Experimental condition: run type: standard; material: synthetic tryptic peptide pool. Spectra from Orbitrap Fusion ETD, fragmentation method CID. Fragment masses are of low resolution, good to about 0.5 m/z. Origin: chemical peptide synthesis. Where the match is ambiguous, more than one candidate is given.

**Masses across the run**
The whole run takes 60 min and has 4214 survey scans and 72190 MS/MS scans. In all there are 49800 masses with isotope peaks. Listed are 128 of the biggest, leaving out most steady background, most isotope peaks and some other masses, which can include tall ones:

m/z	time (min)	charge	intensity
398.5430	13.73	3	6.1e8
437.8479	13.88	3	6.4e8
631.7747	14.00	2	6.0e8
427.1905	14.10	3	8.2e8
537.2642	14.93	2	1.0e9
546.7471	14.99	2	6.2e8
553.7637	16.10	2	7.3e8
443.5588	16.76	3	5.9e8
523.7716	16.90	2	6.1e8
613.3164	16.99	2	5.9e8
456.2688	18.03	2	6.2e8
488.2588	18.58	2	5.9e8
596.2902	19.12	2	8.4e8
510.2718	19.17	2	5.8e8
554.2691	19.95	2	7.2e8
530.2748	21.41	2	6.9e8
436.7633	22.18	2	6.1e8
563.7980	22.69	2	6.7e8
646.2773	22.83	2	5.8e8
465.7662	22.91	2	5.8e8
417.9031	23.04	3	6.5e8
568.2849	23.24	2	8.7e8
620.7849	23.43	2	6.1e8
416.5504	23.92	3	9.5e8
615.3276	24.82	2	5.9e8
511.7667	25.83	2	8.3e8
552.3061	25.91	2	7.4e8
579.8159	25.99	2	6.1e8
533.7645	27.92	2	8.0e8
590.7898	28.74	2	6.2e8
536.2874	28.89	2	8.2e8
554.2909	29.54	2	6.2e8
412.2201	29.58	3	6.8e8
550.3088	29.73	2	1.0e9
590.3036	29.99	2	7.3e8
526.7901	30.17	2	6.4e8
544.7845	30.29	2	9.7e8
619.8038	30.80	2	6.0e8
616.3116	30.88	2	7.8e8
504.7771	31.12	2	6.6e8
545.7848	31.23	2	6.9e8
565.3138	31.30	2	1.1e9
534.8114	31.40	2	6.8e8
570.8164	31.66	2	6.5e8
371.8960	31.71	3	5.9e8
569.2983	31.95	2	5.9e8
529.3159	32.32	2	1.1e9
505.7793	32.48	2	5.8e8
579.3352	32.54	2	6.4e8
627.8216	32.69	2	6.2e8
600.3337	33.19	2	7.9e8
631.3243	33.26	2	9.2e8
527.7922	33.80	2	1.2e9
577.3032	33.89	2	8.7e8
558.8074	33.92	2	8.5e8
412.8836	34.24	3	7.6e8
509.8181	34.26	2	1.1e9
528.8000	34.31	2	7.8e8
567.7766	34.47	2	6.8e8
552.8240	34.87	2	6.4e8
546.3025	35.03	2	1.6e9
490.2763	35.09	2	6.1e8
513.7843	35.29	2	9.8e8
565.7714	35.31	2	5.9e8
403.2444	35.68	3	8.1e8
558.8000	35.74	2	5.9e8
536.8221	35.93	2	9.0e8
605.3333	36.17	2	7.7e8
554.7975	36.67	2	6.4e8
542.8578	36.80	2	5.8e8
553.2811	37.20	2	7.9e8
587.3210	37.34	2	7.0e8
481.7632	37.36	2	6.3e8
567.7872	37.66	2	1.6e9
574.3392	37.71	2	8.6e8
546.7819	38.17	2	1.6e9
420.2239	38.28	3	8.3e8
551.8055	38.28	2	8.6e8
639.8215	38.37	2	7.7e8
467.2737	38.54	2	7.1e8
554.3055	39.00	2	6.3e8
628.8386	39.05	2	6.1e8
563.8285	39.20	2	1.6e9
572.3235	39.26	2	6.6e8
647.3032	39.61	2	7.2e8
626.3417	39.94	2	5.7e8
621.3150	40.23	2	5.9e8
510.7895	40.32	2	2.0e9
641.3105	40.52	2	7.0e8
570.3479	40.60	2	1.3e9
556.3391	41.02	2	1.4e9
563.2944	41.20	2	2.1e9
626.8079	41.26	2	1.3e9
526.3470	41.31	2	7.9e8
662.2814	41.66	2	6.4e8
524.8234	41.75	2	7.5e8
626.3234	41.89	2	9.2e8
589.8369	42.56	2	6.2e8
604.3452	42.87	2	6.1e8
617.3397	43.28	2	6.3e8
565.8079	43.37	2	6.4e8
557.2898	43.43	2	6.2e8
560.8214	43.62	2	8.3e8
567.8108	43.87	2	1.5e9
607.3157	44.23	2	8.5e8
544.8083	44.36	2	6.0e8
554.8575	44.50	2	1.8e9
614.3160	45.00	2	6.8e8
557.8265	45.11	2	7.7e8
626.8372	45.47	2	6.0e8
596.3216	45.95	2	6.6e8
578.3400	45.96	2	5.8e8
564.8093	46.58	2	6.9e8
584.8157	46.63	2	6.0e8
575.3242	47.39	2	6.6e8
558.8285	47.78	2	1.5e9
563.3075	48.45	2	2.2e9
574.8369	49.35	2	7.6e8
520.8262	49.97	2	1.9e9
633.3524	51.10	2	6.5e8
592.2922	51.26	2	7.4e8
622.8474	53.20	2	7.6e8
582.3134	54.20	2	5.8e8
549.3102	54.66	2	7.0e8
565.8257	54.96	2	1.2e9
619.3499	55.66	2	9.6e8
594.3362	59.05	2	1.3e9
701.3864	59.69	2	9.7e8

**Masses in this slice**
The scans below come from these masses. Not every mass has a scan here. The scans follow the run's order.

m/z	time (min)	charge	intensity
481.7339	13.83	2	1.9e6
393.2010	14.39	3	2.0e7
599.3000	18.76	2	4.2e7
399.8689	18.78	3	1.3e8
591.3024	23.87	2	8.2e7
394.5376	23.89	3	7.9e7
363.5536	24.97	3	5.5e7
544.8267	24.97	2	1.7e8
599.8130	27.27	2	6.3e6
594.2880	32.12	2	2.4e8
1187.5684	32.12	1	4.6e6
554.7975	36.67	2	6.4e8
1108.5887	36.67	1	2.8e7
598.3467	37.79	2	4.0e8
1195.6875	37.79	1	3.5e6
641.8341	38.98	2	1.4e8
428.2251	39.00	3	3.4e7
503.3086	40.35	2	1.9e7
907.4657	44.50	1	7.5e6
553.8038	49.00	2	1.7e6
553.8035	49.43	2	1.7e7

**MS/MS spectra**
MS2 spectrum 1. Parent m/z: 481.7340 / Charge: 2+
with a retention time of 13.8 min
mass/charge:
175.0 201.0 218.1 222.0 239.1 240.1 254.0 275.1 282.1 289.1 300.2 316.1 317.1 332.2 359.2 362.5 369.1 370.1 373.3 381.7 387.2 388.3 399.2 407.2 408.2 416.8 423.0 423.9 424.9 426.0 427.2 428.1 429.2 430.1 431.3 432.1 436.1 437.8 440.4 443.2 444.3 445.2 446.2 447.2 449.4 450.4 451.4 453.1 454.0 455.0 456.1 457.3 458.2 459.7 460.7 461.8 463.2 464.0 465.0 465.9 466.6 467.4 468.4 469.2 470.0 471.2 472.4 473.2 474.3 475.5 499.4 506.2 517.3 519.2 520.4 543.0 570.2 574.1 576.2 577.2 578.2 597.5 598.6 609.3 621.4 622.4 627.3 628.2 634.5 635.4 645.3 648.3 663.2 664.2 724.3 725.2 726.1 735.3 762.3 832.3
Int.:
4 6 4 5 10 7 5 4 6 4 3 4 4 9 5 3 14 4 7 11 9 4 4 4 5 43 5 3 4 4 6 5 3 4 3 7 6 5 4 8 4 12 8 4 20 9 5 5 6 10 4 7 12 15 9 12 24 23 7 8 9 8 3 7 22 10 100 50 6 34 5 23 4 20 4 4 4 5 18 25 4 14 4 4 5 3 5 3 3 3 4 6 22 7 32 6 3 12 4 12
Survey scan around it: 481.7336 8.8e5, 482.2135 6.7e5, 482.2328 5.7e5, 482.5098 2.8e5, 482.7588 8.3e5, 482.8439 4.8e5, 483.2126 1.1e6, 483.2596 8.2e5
Peak annotations:
* 218.1 = y2
* 317.1 = y3
* 416.8 = y8^2
* 445.2 = y5
* 472.4 = parent-H2O^2
* 517.3 = b4
* 645.3 = b6
* 832.3 = y8
Peptide: EEEEGAVAK picked at isotope +1
How sure: 60%
Close rivals: EAVSGPM[Oxidation]AGK [20%]; none of these [20%]
More than one sequence is compatible with the scan.

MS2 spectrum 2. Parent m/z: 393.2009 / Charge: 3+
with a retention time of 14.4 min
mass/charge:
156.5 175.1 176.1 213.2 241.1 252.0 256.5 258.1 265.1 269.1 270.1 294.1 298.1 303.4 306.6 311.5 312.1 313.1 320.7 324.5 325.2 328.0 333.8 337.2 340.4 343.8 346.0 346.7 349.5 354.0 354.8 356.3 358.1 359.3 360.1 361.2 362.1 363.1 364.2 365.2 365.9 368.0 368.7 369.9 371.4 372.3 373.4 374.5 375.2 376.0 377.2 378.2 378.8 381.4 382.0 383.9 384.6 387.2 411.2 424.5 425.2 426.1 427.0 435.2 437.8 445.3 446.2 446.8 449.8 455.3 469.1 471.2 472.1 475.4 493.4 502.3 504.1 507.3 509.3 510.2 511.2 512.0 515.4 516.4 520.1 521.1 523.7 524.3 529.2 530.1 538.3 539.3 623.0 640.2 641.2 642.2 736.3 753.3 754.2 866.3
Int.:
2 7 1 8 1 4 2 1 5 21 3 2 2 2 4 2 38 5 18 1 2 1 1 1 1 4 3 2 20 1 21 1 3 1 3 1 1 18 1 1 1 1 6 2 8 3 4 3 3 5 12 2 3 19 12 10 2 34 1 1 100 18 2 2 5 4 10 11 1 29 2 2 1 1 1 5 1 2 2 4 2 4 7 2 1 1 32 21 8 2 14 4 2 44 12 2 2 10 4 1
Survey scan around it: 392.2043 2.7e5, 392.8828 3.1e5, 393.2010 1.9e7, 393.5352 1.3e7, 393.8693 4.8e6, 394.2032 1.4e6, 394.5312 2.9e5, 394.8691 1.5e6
Peak annotations:
* 175.1 = y1
* 269.1 = b2
* 312.1 = y2
* 320.7 = b5^2
* 349.5 = y8^3
* 377.2 = b6^2
* 387.2 = parent-H2O^3
* 425.2 = y3
* 426.1 = y3 isotope
* 446.2 = y7-H2O^2
* 455.3 = y7^2
* 502.3 = b8^2
* 512.0 = b4
* 523.7 = y8^2
* 538.3 = y4
* 539.3 = y4 isotope
* 640.2 = b5
* 641.2 = b5 isotope
* 736.3 = b6-NH3
* 753.3 = b6
* 754.2 = b6 isotope
Peptide: MHENQIIHR
How sure: 99%

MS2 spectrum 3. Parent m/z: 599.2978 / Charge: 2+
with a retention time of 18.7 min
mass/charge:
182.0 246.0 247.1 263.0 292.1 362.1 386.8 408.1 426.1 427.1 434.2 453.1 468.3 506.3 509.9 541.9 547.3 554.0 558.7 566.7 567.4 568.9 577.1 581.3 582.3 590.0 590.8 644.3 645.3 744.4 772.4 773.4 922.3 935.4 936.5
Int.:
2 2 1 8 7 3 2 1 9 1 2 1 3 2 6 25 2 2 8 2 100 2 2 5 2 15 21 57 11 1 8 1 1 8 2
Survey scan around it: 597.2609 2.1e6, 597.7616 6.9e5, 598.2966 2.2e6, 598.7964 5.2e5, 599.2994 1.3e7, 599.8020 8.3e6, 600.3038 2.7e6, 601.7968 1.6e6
Peak annotations:
* 263.0 = b2
* 426.1 = b3
* 427.1 = b3 isotope
* 434.2 = y4
* 468.3 = y8^2
* 541.9 = y9^2
* 554.0 = b4
* 590.0 = parent-H2O^2
* 644.3 = y6
* 645.3 = y6 isotope
* 772.4 = y7
* 773.4 = y7 isotope
* 935.4 = y8
* 936.5 = y8 isotope
Peptide: DM[Oxidation]YKPLSATR
How sure: 99%

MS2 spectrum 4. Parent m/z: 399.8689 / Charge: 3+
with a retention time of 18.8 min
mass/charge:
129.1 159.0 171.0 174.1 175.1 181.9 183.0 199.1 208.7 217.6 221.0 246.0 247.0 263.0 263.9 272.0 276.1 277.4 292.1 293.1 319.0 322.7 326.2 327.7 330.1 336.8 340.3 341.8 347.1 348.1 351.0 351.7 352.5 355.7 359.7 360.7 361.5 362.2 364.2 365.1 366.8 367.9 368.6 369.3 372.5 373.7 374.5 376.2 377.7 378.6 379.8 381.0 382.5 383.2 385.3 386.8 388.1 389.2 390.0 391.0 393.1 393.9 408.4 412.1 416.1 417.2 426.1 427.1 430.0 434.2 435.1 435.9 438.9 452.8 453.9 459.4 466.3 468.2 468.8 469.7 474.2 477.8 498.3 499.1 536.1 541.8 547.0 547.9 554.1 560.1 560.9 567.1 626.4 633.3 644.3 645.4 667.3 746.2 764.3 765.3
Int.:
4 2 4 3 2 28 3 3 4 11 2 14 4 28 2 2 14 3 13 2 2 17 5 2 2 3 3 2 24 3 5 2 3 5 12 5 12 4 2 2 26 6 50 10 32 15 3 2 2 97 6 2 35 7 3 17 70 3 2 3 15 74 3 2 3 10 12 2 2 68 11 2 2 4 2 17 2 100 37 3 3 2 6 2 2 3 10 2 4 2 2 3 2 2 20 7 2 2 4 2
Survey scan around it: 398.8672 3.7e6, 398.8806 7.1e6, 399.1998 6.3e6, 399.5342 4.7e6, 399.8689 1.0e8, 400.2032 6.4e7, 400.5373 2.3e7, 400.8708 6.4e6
Same neutral mass as scan 3, at another charge and at about the same time. Shared peaks include scan 3's b2, b4, y4, y6 and y8^2.
Peak annotations:
* 217.6 = y4^2
* 263.0 = b2
* 276.1 = y2
* 322.7 = y6^2
* 330.1 = y3-NH3
* 347.1 = y3
* 361.5 = y9^3
* 382.5 = b6^2
* 386.8 = y7^2
* 393.9 = parent-H2O^3
* 416.1 = y4-H2O
* 417.2 = y4-NH3 or b7-H2O^2
* 426.1 = b3 or b7^2
* 434.2 = y4
* 435.1 = y4 isotope
* 459.4 = y8-H2O^2
* 468.2 = y8^2
* 554.1 = b4
* 644.3 = y6
* 645.4 = y6 isotope
* 764.3 = b6
* 765.3 = b6 isotope
Peptide: DM[Oxidation]YKPLSATR
How sure: 99%

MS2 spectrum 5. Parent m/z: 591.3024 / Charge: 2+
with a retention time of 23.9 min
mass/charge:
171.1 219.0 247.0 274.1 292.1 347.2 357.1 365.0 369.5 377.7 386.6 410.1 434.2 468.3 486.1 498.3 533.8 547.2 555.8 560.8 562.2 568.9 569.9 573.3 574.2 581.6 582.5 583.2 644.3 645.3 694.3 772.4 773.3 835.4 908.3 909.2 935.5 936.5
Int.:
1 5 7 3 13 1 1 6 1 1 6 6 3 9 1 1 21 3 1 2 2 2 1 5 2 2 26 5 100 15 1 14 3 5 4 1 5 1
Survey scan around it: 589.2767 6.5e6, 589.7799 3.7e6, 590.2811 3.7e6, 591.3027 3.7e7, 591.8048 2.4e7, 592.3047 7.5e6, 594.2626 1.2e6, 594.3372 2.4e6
Against scan 3, this peptide measures about 15.99 Da lighter. Recurring here: scan 3's y4, y6, y7, y8 and y8^2. Shifted by that mass, divided by the ion's charge: that scan's b2 to 247.0, b3 to 410.1, y9^2 to 533.8.
Peak annotations:
* 219.0 = a2
* 247.0 = b2
* 274.1 = y5^2
* 347.2 = y3
* 386.6 = y7^2
* 410.1 = b3
* 434.2 = y4
* 468.3 = y8^2
* 533.8 = y9^2
* 547.2 = y5
* 582.5 = parent-H2O^2
* 644.3 = y6
* 645.3 = y6 isotope
* 772.4 = y7
* 773.3 = y7 isotope
* 835.4 = b7
* 935.5 = y8
* 936.5 = y8 isotope
Peptide: DMYKPLSATR
How sure: 99%

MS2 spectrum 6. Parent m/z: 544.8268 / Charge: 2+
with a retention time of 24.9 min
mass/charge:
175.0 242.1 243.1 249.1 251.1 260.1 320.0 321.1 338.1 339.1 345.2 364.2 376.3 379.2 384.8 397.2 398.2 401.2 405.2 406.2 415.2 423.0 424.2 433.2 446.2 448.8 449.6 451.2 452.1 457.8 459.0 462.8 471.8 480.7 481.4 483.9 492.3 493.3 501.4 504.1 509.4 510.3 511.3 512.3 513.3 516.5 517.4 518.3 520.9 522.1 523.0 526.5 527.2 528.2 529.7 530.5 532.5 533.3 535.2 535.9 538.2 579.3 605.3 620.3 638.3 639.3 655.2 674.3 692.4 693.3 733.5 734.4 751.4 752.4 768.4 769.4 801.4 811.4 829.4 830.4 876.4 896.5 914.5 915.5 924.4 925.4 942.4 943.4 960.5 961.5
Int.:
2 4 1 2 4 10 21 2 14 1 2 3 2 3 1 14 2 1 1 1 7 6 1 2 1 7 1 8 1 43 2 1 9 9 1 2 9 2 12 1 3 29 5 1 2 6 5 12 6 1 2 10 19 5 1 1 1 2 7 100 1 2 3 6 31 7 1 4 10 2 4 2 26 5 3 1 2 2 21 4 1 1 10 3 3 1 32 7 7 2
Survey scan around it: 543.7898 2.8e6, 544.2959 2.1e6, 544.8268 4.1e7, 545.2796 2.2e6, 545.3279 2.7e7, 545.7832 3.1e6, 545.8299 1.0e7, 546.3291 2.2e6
Peak annotations:
* 175.0 = b2
* 242.1 = y2-H2O
* 260.1 = y2
* 320.0 = b3-H2O
* 338.1 = b3
* 379.2 = y3-H2O
* 397.2 = y3
* 398.2 = y3 isotope
* 433.2 = b4-H2O
* 451.2 = b4
* 452.1 = b4 isotope
* 457.8 = y7^2
* 471.8 = b8^2
* 492.3 = y4-H2O or y8-H2O^2
* 501.4 = y8^2
* 510.3 = y4
* 511.3 = y4 isotope
* 535.9 = parent-H2O^2
* 579.3 = b5
* 620.3 = y5-H2O
* 638.3 = y5
* 639.3 = y5 isotope
* 674.3 = b6-H2O
* 692.4 = b6
* 693.3 = b6 isotope
* 733.5 = y6-H2O
* 751.4 = y6
* 752.4 = y6 isotope
* 801.4 = a7
* 811.4 = b7-H2O
* 829.4 = b7
* 830.4 = b7 isotope
* 914.5 = y7
* 915.5 = y7 isotope
* 924.4 = b8-H2O
* 942.4 = b8
* 943.4 = b8 isotope
Peptide: SSYLKIHLK
How sure: 99%

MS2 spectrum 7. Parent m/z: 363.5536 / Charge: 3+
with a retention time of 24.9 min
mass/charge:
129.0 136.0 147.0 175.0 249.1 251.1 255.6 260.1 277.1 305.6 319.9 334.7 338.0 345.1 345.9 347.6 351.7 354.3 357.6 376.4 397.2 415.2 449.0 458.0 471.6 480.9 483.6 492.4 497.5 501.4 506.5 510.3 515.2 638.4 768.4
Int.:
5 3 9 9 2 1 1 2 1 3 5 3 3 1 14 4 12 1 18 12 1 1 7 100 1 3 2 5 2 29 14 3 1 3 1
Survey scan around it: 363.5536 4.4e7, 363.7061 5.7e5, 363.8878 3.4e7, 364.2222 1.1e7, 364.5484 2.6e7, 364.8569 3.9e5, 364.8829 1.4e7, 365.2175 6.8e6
Same neutral mass as scan 6, at another charge and at about the same time. The peaks in common include scan 6's b2, b3, y2, y3, y4, y5, y7^2 and y8^2.
Peak annotations:
* 129.0 = y1-H2O
* 136.0 = immonium Y
* 147.0 = y1 or a2
* 175.0 = b2
* 260.1 = y2
* 305.6 = y7^3
* 319.9 = y5^2
* 334.7 = y8^3
* 338.0 = b3
* 357.6 = parent-H2O^3
* 376.4 = y6^2
* 397.2 = y3
* 458.0 = y7^2
* 492.4 = y8-H2O^2
* 501.4 = y8^2
* 510.3 = y4
* 638.4 = y5
Peptide: SSYLKIHLK
How sure: 99%

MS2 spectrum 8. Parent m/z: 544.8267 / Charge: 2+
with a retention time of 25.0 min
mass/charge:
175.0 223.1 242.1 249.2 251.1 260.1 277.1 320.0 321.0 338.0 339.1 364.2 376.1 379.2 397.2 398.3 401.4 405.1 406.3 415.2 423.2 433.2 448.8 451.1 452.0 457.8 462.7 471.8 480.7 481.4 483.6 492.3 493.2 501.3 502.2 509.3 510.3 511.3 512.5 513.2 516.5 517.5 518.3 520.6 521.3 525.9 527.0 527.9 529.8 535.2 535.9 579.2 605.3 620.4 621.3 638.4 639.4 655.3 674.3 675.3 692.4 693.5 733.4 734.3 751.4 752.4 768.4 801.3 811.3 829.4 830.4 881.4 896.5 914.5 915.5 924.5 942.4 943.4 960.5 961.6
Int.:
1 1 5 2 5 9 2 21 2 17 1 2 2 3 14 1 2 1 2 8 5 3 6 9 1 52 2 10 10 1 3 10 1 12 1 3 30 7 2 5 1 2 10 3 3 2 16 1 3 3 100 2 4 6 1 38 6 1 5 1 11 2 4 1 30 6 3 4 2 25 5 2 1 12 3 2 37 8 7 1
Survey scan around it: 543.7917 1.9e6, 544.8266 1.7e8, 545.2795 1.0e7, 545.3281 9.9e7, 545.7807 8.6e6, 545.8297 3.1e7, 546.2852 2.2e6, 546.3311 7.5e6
Same neutral mass as scan 7, in a different charge state and at about the same time. Shared peaks include that scan's b3, y2, y3, y4, y5, y7^2 and y8^2.
Peak annotations:
* 242.1 = y2-H2O
* 260.1 = y2
* 320.0 = b3-H2O
* 338.0 = b3
* 379.2 = y3-H2O
* 397.2 = y3
* 398.3 = y3 isotope
* 423.2 = a4
* 433.2 = b4-H2O
* 451.1 = b4
* 452.0 = b4 isotope
* 457.8 = y7^2
* 471.8 = b8^2
* 492.3 = y8-H2O^2 or y4-H2O
* 501.3 = y8^2
* 510.3 = y4
* 511.3 = y4 isotope
* 535.9 = parent-H2O^2
* 579.2 = b5
* 620.4 = y5-H2O
* 638.4 = y5
* 639.4 = y5 isotope
* 674.3 = b6-H2O
* 692.4 = b6
* 693.5 = b6 isotope
* 733.4 = y6-H2O
* 734.3 = y6-H2O isotope
* 751.4 = y6
* 752.4 = y6 isotope
* 801.3 = a7
* 811.3 = b7-H2O
* 829.4 = b7
* 830.4 = b7 isotope
* 914.5 = y7
* 915.5 = y7 isotope
* 924.5 = b8-H2O
* 942.4 = b8
* 943.4 = b8 isotope
Peptide: SSYLKIHLK
How sure: 99%

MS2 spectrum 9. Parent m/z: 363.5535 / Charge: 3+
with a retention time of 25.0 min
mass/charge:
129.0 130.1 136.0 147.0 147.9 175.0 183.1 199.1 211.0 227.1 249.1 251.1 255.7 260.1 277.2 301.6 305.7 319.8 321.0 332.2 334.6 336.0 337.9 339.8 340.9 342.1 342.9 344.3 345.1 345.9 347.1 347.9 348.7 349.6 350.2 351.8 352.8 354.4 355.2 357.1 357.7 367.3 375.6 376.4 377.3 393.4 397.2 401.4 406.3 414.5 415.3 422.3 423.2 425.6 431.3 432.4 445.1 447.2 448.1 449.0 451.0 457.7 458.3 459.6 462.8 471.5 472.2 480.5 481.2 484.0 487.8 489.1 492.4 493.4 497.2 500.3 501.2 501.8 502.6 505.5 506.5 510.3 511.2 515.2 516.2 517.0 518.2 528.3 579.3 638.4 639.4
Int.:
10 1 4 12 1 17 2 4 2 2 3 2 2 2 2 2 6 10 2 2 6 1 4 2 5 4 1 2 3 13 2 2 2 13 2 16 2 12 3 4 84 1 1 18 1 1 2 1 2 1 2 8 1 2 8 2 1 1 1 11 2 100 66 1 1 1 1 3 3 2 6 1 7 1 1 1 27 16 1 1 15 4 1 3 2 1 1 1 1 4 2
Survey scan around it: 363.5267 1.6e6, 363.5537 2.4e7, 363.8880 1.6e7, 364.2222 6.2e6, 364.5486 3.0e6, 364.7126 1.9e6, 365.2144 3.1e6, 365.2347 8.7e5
Same neutral mass as scan 8, in a different charge state and at about the same time. Shared peaks include scan 8's y4, y5, y7^2 and y8^2.
Peak annotations:
* 129.0 = y1-H2O
* 136.0 = immonium Y
* 147.0 = y1
* 175.0 = b2
* 319.8 = y5^2
* 357.7 = parent-H2O^3
* 376.4 = y6^2
* 415.3 = b7^2
* 457.7 = y7^2
* 501.2 = y8^2
* 510.3 = y4
* 511.2 = y4 isotope
* 638.4 = y5
* 639.4 = y5 isotope
Peptide: SSYLKIHLK
How sure: 99%

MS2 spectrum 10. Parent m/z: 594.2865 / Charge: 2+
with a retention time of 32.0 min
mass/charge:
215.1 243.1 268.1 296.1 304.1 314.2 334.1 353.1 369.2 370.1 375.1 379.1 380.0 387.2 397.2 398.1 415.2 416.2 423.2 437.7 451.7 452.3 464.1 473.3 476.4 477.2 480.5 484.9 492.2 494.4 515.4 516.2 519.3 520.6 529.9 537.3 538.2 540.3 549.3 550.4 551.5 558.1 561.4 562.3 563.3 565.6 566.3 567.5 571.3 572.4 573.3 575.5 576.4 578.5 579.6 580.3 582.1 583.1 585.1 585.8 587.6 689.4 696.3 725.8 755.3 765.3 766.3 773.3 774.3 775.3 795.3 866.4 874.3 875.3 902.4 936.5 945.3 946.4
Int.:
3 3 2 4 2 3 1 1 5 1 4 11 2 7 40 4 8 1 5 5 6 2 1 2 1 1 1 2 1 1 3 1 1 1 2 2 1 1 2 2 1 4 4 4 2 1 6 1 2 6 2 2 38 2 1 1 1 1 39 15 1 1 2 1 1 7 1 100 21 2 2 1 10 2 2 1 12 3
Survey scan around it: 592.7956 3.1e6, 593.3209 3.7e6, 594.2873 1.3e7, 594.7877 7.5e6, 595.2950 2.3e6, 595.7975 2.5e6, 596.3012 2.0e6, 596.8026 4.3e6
Peak annotations:
* 215.1 = a2
* 243.1 = b2
* 296.1 = b3-H2O
* 314.2 = b3
* 375.1 = y3
* 397.2 = b4-H2O
* 398.1 = b4-H2O isotope
* 415.2 = b4
* 416.2 = b4 isotope
* 437.7 = y7^2
* 473.3 = y8^2
* 561.4 = y4
* 585.1 = parent-H2O^2
* 773.3 = y6
* 774.3 = y6 isotope
* 795.3 = b7-H2O
* 874.3 = y7
* 875.3 = y7 isotope
* 945.3 = y8
* 946.4 = y8 isotope
Peptide: ELATPDWAER
How sure: 99%

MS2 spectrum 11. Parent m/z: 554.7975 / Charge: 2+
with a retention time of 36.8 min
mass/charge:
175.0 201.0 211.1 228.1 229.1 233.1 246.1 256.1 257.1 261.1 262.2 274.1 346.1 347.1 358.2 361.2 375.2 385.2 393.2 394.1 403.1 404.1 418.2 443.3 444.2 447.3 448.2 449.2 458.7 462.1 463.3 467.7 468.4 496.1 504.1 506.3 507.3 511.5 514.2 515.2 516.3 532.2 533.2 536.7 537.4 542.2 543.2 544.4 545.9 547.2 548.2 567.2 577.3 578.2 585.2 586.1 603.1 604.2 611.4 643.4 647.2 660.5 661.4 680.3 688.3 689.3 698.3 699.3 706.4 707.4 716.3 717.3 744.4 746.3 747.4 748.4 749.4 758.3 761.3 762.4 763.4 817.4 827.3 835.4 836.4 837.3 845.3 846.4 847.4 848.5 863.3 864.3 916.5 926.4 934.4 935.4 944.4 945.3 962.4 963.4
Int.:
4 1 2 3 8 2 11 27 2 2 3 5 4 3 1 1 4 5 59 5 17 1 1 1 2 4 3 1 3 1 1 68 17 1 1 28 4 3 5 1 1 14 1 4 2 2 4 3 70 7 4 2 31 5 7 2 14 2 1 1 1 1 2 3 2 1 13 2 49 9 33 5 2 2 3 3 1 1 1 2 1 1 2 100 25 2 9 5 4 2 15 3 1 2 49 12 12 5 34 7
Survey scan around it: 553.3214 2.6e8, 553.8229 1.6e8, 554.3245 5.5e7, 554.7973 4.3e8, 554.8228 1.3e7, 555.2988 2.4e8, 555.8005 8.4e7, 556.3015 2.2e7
Peak annotations:
* 175.0 = b2
* 228.1 = y2-H2O
* 229.1 = y2-NH3
* 246.1 = y2 or a3
* 256.1 = b3-H2O
* 274.1 = b3
* 385.2 = b4-H2O
* 393.2 = y3
* 394.1 = y3 isotope
* 403.1 = b4
* 404.1 = b4 isotope
* 467.7 = y8^2
* 506.3 = y4
* 507.3 = y4 isotope
* 514.2 = b5-H2O
* 515.2 = b5-H2O isotope
* 532.2 = b5
* 533.2 = b5 isotope
* 545.9 = parent-H2O^2
* 577.3 = y5
* 578.2 = y5 isotope
* 585.2 = b6-H2O
* 586.1 = b6-H2O isotope
* 603.1 = b6
* 604.2 = b6 isotope
* 698.3 = b7-H2O
* 699.3 = b7-H2O isotope
* 706.4 = y6
* 707.4 = y6 isotope
* 716.3 = b7
* 717.3 = b7 isotope
* 835.4 = y7
* 836.4 = y7 isotope
* 845.3 = b8-H2O
* 846.4 = b8-H2O isotope
* 863.3 = b8
* 864.3 = b8 isotope
* 934.4 = y8
* 935.4 = y8 isotope
* 944.4 = b9-H2O
* 945.3 = b9-H2O isotope
* 962.4 = b9
* 963.4 = b9 isotope
Peptide: SSVEEALFVK
How sure: 99%

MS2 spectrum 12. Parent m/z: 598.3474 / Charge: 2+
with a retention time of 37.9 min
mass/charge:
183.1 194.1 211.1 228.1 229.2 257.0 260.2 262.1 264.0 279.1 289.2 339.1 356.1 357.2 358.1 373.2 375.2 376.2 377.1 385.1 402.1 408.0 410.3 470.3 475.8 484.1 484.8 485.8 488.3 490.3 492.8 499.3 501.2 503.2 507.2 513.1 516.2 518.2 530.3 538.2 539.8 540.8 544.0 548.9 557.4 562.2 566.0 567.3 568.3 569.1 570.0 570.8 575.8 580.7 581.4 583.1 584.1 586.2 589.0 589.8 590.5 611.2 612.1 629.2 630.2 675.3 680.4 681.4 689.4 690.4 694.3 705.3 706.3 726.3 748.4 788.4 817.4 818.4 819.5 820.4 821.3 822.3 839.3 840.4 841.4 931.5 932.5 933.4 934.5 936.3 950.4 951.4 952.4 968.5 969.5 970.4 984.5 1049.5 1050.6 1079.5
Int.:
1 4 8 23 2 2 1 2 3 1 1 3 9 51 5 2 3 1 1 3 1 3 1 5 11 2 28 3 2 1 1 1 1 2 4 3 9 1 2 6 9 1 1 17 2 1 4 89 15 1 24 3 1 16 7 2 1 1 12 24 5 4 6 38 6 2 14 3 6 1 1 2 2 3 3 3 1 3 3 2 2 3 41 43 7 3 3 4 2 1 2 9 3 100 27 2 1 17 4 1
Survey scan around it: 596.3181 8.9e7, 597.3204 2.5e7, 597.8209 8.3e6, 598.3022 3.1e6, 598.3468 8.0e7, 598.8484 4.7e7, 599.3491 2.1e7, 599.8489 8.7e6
Peak annotations:
* 211.1 = b2-NH3
* 228.1 = b2
* 356.1 = b3
* 357.2 = y3
* 358.1 = y3 isotope
* 470.3 = y4
* 484.8 = y8^2
* 516.2 = b4
* 548.9 = y9^2
* 567.3 = y5
* 568.3 = y5 isotope
* 611.2 = b5-H2O
* 612.1 = b5-NH3
* 629.2 = b5
* 630.2 = b5 isotope
* 680.4 = y6
* 681.4 = y6 isotope
* 726.3 = b6
* 839.3 = b7
* 840.4 = y7
* 841.4 = y7 isotope
* 951.4 = y8-NH3
* 952.4 = y8-NH3 isotope
* 968.5 = y8
* 969.5 = y8 isotope
* 1049.5 = b9
* 1050.6 = b9 isotope
Peptide: VQQC[Carbamidomethyl]IPLPLK
How sure: 99%

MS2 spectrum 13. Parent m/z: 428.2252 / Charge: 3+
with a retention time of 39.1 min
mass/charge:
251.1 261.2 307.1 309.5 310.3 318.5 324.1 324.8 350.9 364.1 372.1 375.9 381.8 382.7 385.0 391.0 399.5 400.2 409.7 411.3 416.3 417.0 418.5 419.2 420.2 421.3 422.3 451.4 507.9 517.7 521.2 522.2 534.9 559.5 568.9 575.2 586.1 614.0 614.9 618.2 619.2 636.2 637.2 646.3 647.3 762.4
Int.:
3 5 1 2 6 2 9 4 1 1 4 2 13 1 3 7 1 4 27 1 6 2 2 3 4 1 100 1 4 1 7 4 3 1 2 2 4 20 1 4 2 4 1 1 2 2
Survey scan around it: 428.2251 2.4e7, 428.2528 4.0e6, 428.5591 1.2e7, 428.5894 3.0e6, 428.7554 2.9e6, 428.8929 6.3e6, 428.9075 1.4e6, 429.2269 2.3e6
Peak annotations:
* 251.1 = b2
* 261.2 = y4^2
* 324.1 = b5^2
* 381.8 = b6^2
* 420.2 = y3
* 421.3 = y3 isotope
* 422.3 = parent-H2O^3
* 521.2 = y4
* 618.2 = y5-H2O
* 619.2 = y5-H2O isotope
* 636.2 = y5
* 637.2 = y5 isotope
* 647.3 = b5
* 762.4 = b6
Peptide: IHIPWDTLC[Carbamidomethyl]K
How sure: 99%

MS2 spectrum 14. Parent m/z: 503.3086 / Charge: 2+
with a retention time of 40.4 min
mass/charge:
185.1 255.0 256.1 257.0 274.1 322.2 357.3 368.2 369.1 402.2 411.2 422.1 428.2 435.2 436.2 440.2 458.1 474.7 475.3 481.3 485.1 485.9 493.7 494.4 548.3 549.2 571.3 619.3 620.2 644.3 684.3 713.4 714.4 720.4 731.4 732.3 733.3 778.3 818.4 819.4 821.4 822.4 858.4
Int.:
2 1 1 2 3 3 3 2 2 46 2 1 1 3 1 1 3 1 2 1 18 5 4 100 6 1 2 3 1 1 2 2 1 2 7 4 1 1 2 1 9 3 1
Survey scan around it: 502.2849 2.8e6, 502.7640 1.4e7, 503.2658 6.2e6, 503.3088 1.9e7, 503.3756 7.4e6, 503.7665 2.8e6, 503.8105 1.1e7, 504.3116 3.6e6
Peak annotations:
* 185.1 = b2
* 322.2 = y2
* 402.2 = y7-H2O^2
* 411.2 = y7^2
* 435.2 = y3
* 436.2 = y3 isotope
* 458.1 = b5
* 494.4 = parent-H2O^2
* 548.3 = y4
* 549.2 = y4 isotope
* 619.3 = y5
* 620.2 = y5 isotope
* 720.4 = y6
* 821.4 = y7
* 822.4 = y7 isotope
Peptide: IATTALIFR
How sure: 99%

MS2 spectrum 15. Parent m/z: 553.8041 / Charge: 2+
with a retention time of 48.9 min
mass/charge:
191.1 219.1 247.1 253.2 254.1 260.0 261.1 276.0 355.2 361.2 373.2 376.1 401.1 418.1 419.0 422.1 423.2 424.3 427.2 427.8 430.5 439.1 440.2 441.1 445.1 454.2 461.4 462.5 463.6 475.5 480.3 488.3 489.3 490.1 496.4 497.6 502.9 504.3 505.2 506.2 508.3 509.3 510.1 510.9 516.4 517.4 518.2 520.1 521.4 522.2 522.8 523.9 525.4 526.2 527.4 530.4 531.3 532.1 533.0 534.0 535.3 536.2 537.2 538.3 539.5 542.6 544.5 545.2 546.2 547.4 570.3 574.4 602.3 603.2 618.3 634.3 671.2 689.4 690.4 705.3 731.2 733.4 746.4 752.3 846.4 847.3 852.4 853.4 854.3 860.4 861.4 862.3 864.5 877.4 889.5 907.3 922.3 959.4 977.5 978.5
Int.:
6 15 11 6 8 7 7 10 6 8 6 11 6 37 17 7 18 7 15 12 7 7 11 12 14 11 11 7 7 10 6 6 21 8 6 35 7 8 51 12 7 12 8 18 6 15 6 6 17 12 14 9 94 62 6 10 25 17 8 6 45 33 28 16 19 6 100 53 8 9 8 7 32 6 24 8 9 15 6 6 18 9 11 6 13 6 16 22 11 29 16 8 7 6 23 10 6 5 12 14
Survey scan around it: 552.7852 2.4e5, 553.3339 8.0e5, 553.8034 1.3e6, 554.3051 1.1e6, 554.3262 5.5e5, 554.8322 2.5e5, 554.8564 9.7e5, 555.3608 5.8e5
Peak annotations:
* 219.1 = a2
* 247.1 = b2
* 253.2 = y4^2
* 361.2 = y2
* 376.1 = b3
* 401.1 = y3-NH3
* 418.1 = y3
* 489.3 = b4
* 490.1 = b4 isotope
* 504.3 = y8^2
* 505.2 = y4
* 506.2 = y4 isotope
* 544.5 = parent-H2O^2
* 574.4 = a5
* 602.3 = b5
* 603.2 = b5 isotope
* 618.3 = y5
* 689.4 = b6
* 690.4 = b6 isotope
* 746.4 = b7
* 860.4 = y7
* 861.4 = y7 isotope
Peptide: VFELLSGWR
How sure: 99%

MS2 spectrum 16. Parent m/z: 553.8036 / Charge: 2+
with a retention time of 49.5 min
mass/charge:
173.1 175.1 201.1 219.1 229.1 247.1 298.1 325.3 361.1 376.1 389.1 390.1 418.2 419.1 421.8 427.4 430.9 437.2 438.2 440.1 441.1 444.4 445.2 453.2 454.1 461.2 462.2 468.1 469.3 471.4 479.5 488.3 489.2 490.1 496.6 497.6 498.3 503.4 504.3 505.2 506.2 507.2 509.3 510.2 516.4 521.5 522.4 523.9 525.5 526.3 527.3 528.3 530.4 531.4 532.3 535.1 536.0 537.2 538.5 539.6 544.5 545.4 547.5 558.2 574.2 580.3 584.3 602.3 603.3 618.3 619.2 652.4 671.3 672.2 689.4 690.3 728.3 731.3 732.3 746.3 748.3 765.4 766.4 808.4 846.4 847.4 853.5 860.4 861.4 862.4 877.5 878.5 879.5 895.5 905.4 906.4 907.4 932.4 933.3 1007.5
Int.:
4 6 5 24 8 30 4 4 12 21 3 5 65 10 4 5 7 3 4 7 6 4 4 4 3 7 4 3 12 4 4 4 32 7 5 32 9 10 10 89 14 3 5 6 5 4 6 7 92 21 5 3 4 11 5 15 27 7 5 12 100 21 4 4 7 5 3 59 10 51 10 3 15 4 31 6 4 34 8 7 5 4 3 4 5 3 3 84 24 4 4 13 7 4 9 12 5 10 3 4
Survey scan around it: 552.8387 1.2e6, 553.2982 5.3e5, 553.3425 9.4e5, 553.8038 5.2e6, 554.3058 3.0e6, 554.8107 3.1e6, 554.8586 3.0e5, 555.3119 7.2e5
Same precursor as scan 15. Recurring here: that scan's b6, b7, y2, y3, y4, y5, y7 and y8^2.
Peak annotations:
* 175.1 = y1
* 219.1 = a2
* 229.1 = b2-H2O
* 247.1 = b2
* 361.1 = y2
* 376.1 = b3
* 418.2 = y3
* 419.1 = y3 isotope
* 489.2 = b4
* 490.1 = b4 isotope
* 504.3 = y8^2
* 505.2 = y4
* 506.2 = y4 isotope
* 544.5 = parent-H2O^2
* 584.3 = b5-H2O
* 602.3 = b5
* 603.3 = b5 isotope
* 618.3 = y5
* 619.2 = y5 isotope
* 671.3 = b6-H2O
* 672.2 = b6-H2O isotope
* 689.4 = b6
* 690.3 = b6 isotope
* 728.3 = b7-H2O
* 731.3 = y6
* 732.3 = y6 isotope
* 746.3 = b7
* 860.4 = y7
* 861.4 = y7 isotope
* 932.4 = b8
* 933.3 = b8 isotope
* 1007.5 = y8
Peptide: VFELLSGWR
How sure: 99%

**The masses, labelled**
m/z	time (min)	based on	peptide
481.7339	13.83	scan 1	EEEEGAVAK picked at isotope +1 (uncertain)
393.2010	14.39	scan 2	MHENQIIHR
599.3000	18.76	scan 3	DM[Oxidation]YKPLSATR
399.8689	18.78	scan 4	DM[Oxidation]YKPLSATR
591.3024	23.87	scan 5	DMYKPLSATR
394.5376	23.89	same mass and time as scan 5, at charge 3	DMYKPLSATR
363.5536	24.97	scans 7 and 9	SSYLKIHLK
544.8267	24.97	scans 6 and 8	SSYLKIHLK
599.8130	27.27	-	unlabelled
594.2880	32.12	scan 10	ELATPDWAER
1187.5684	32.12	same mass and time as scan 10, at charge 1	ELATPDWAER
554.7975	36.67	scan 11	SSVEEALFVK
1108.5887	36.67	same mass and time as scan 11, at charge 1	SSVEEALFVK
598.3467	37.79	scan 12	VQQC[Carbamidomethyl]IPLPLK
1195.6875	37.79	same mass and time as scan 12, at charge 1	VQQC[Carbamidomethyl]IPLPLK
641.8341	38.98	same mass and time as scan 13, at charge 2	IHIPWDTLC[Carbamidomethyl]K
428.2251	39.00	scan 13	IHIPWDTLC[Carbamidomethyl]K
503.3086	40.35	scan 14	IATTALIFR
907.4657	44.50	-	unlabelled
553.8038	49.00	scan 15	VFELLSGWR
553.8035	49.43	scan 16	VFELLSGWR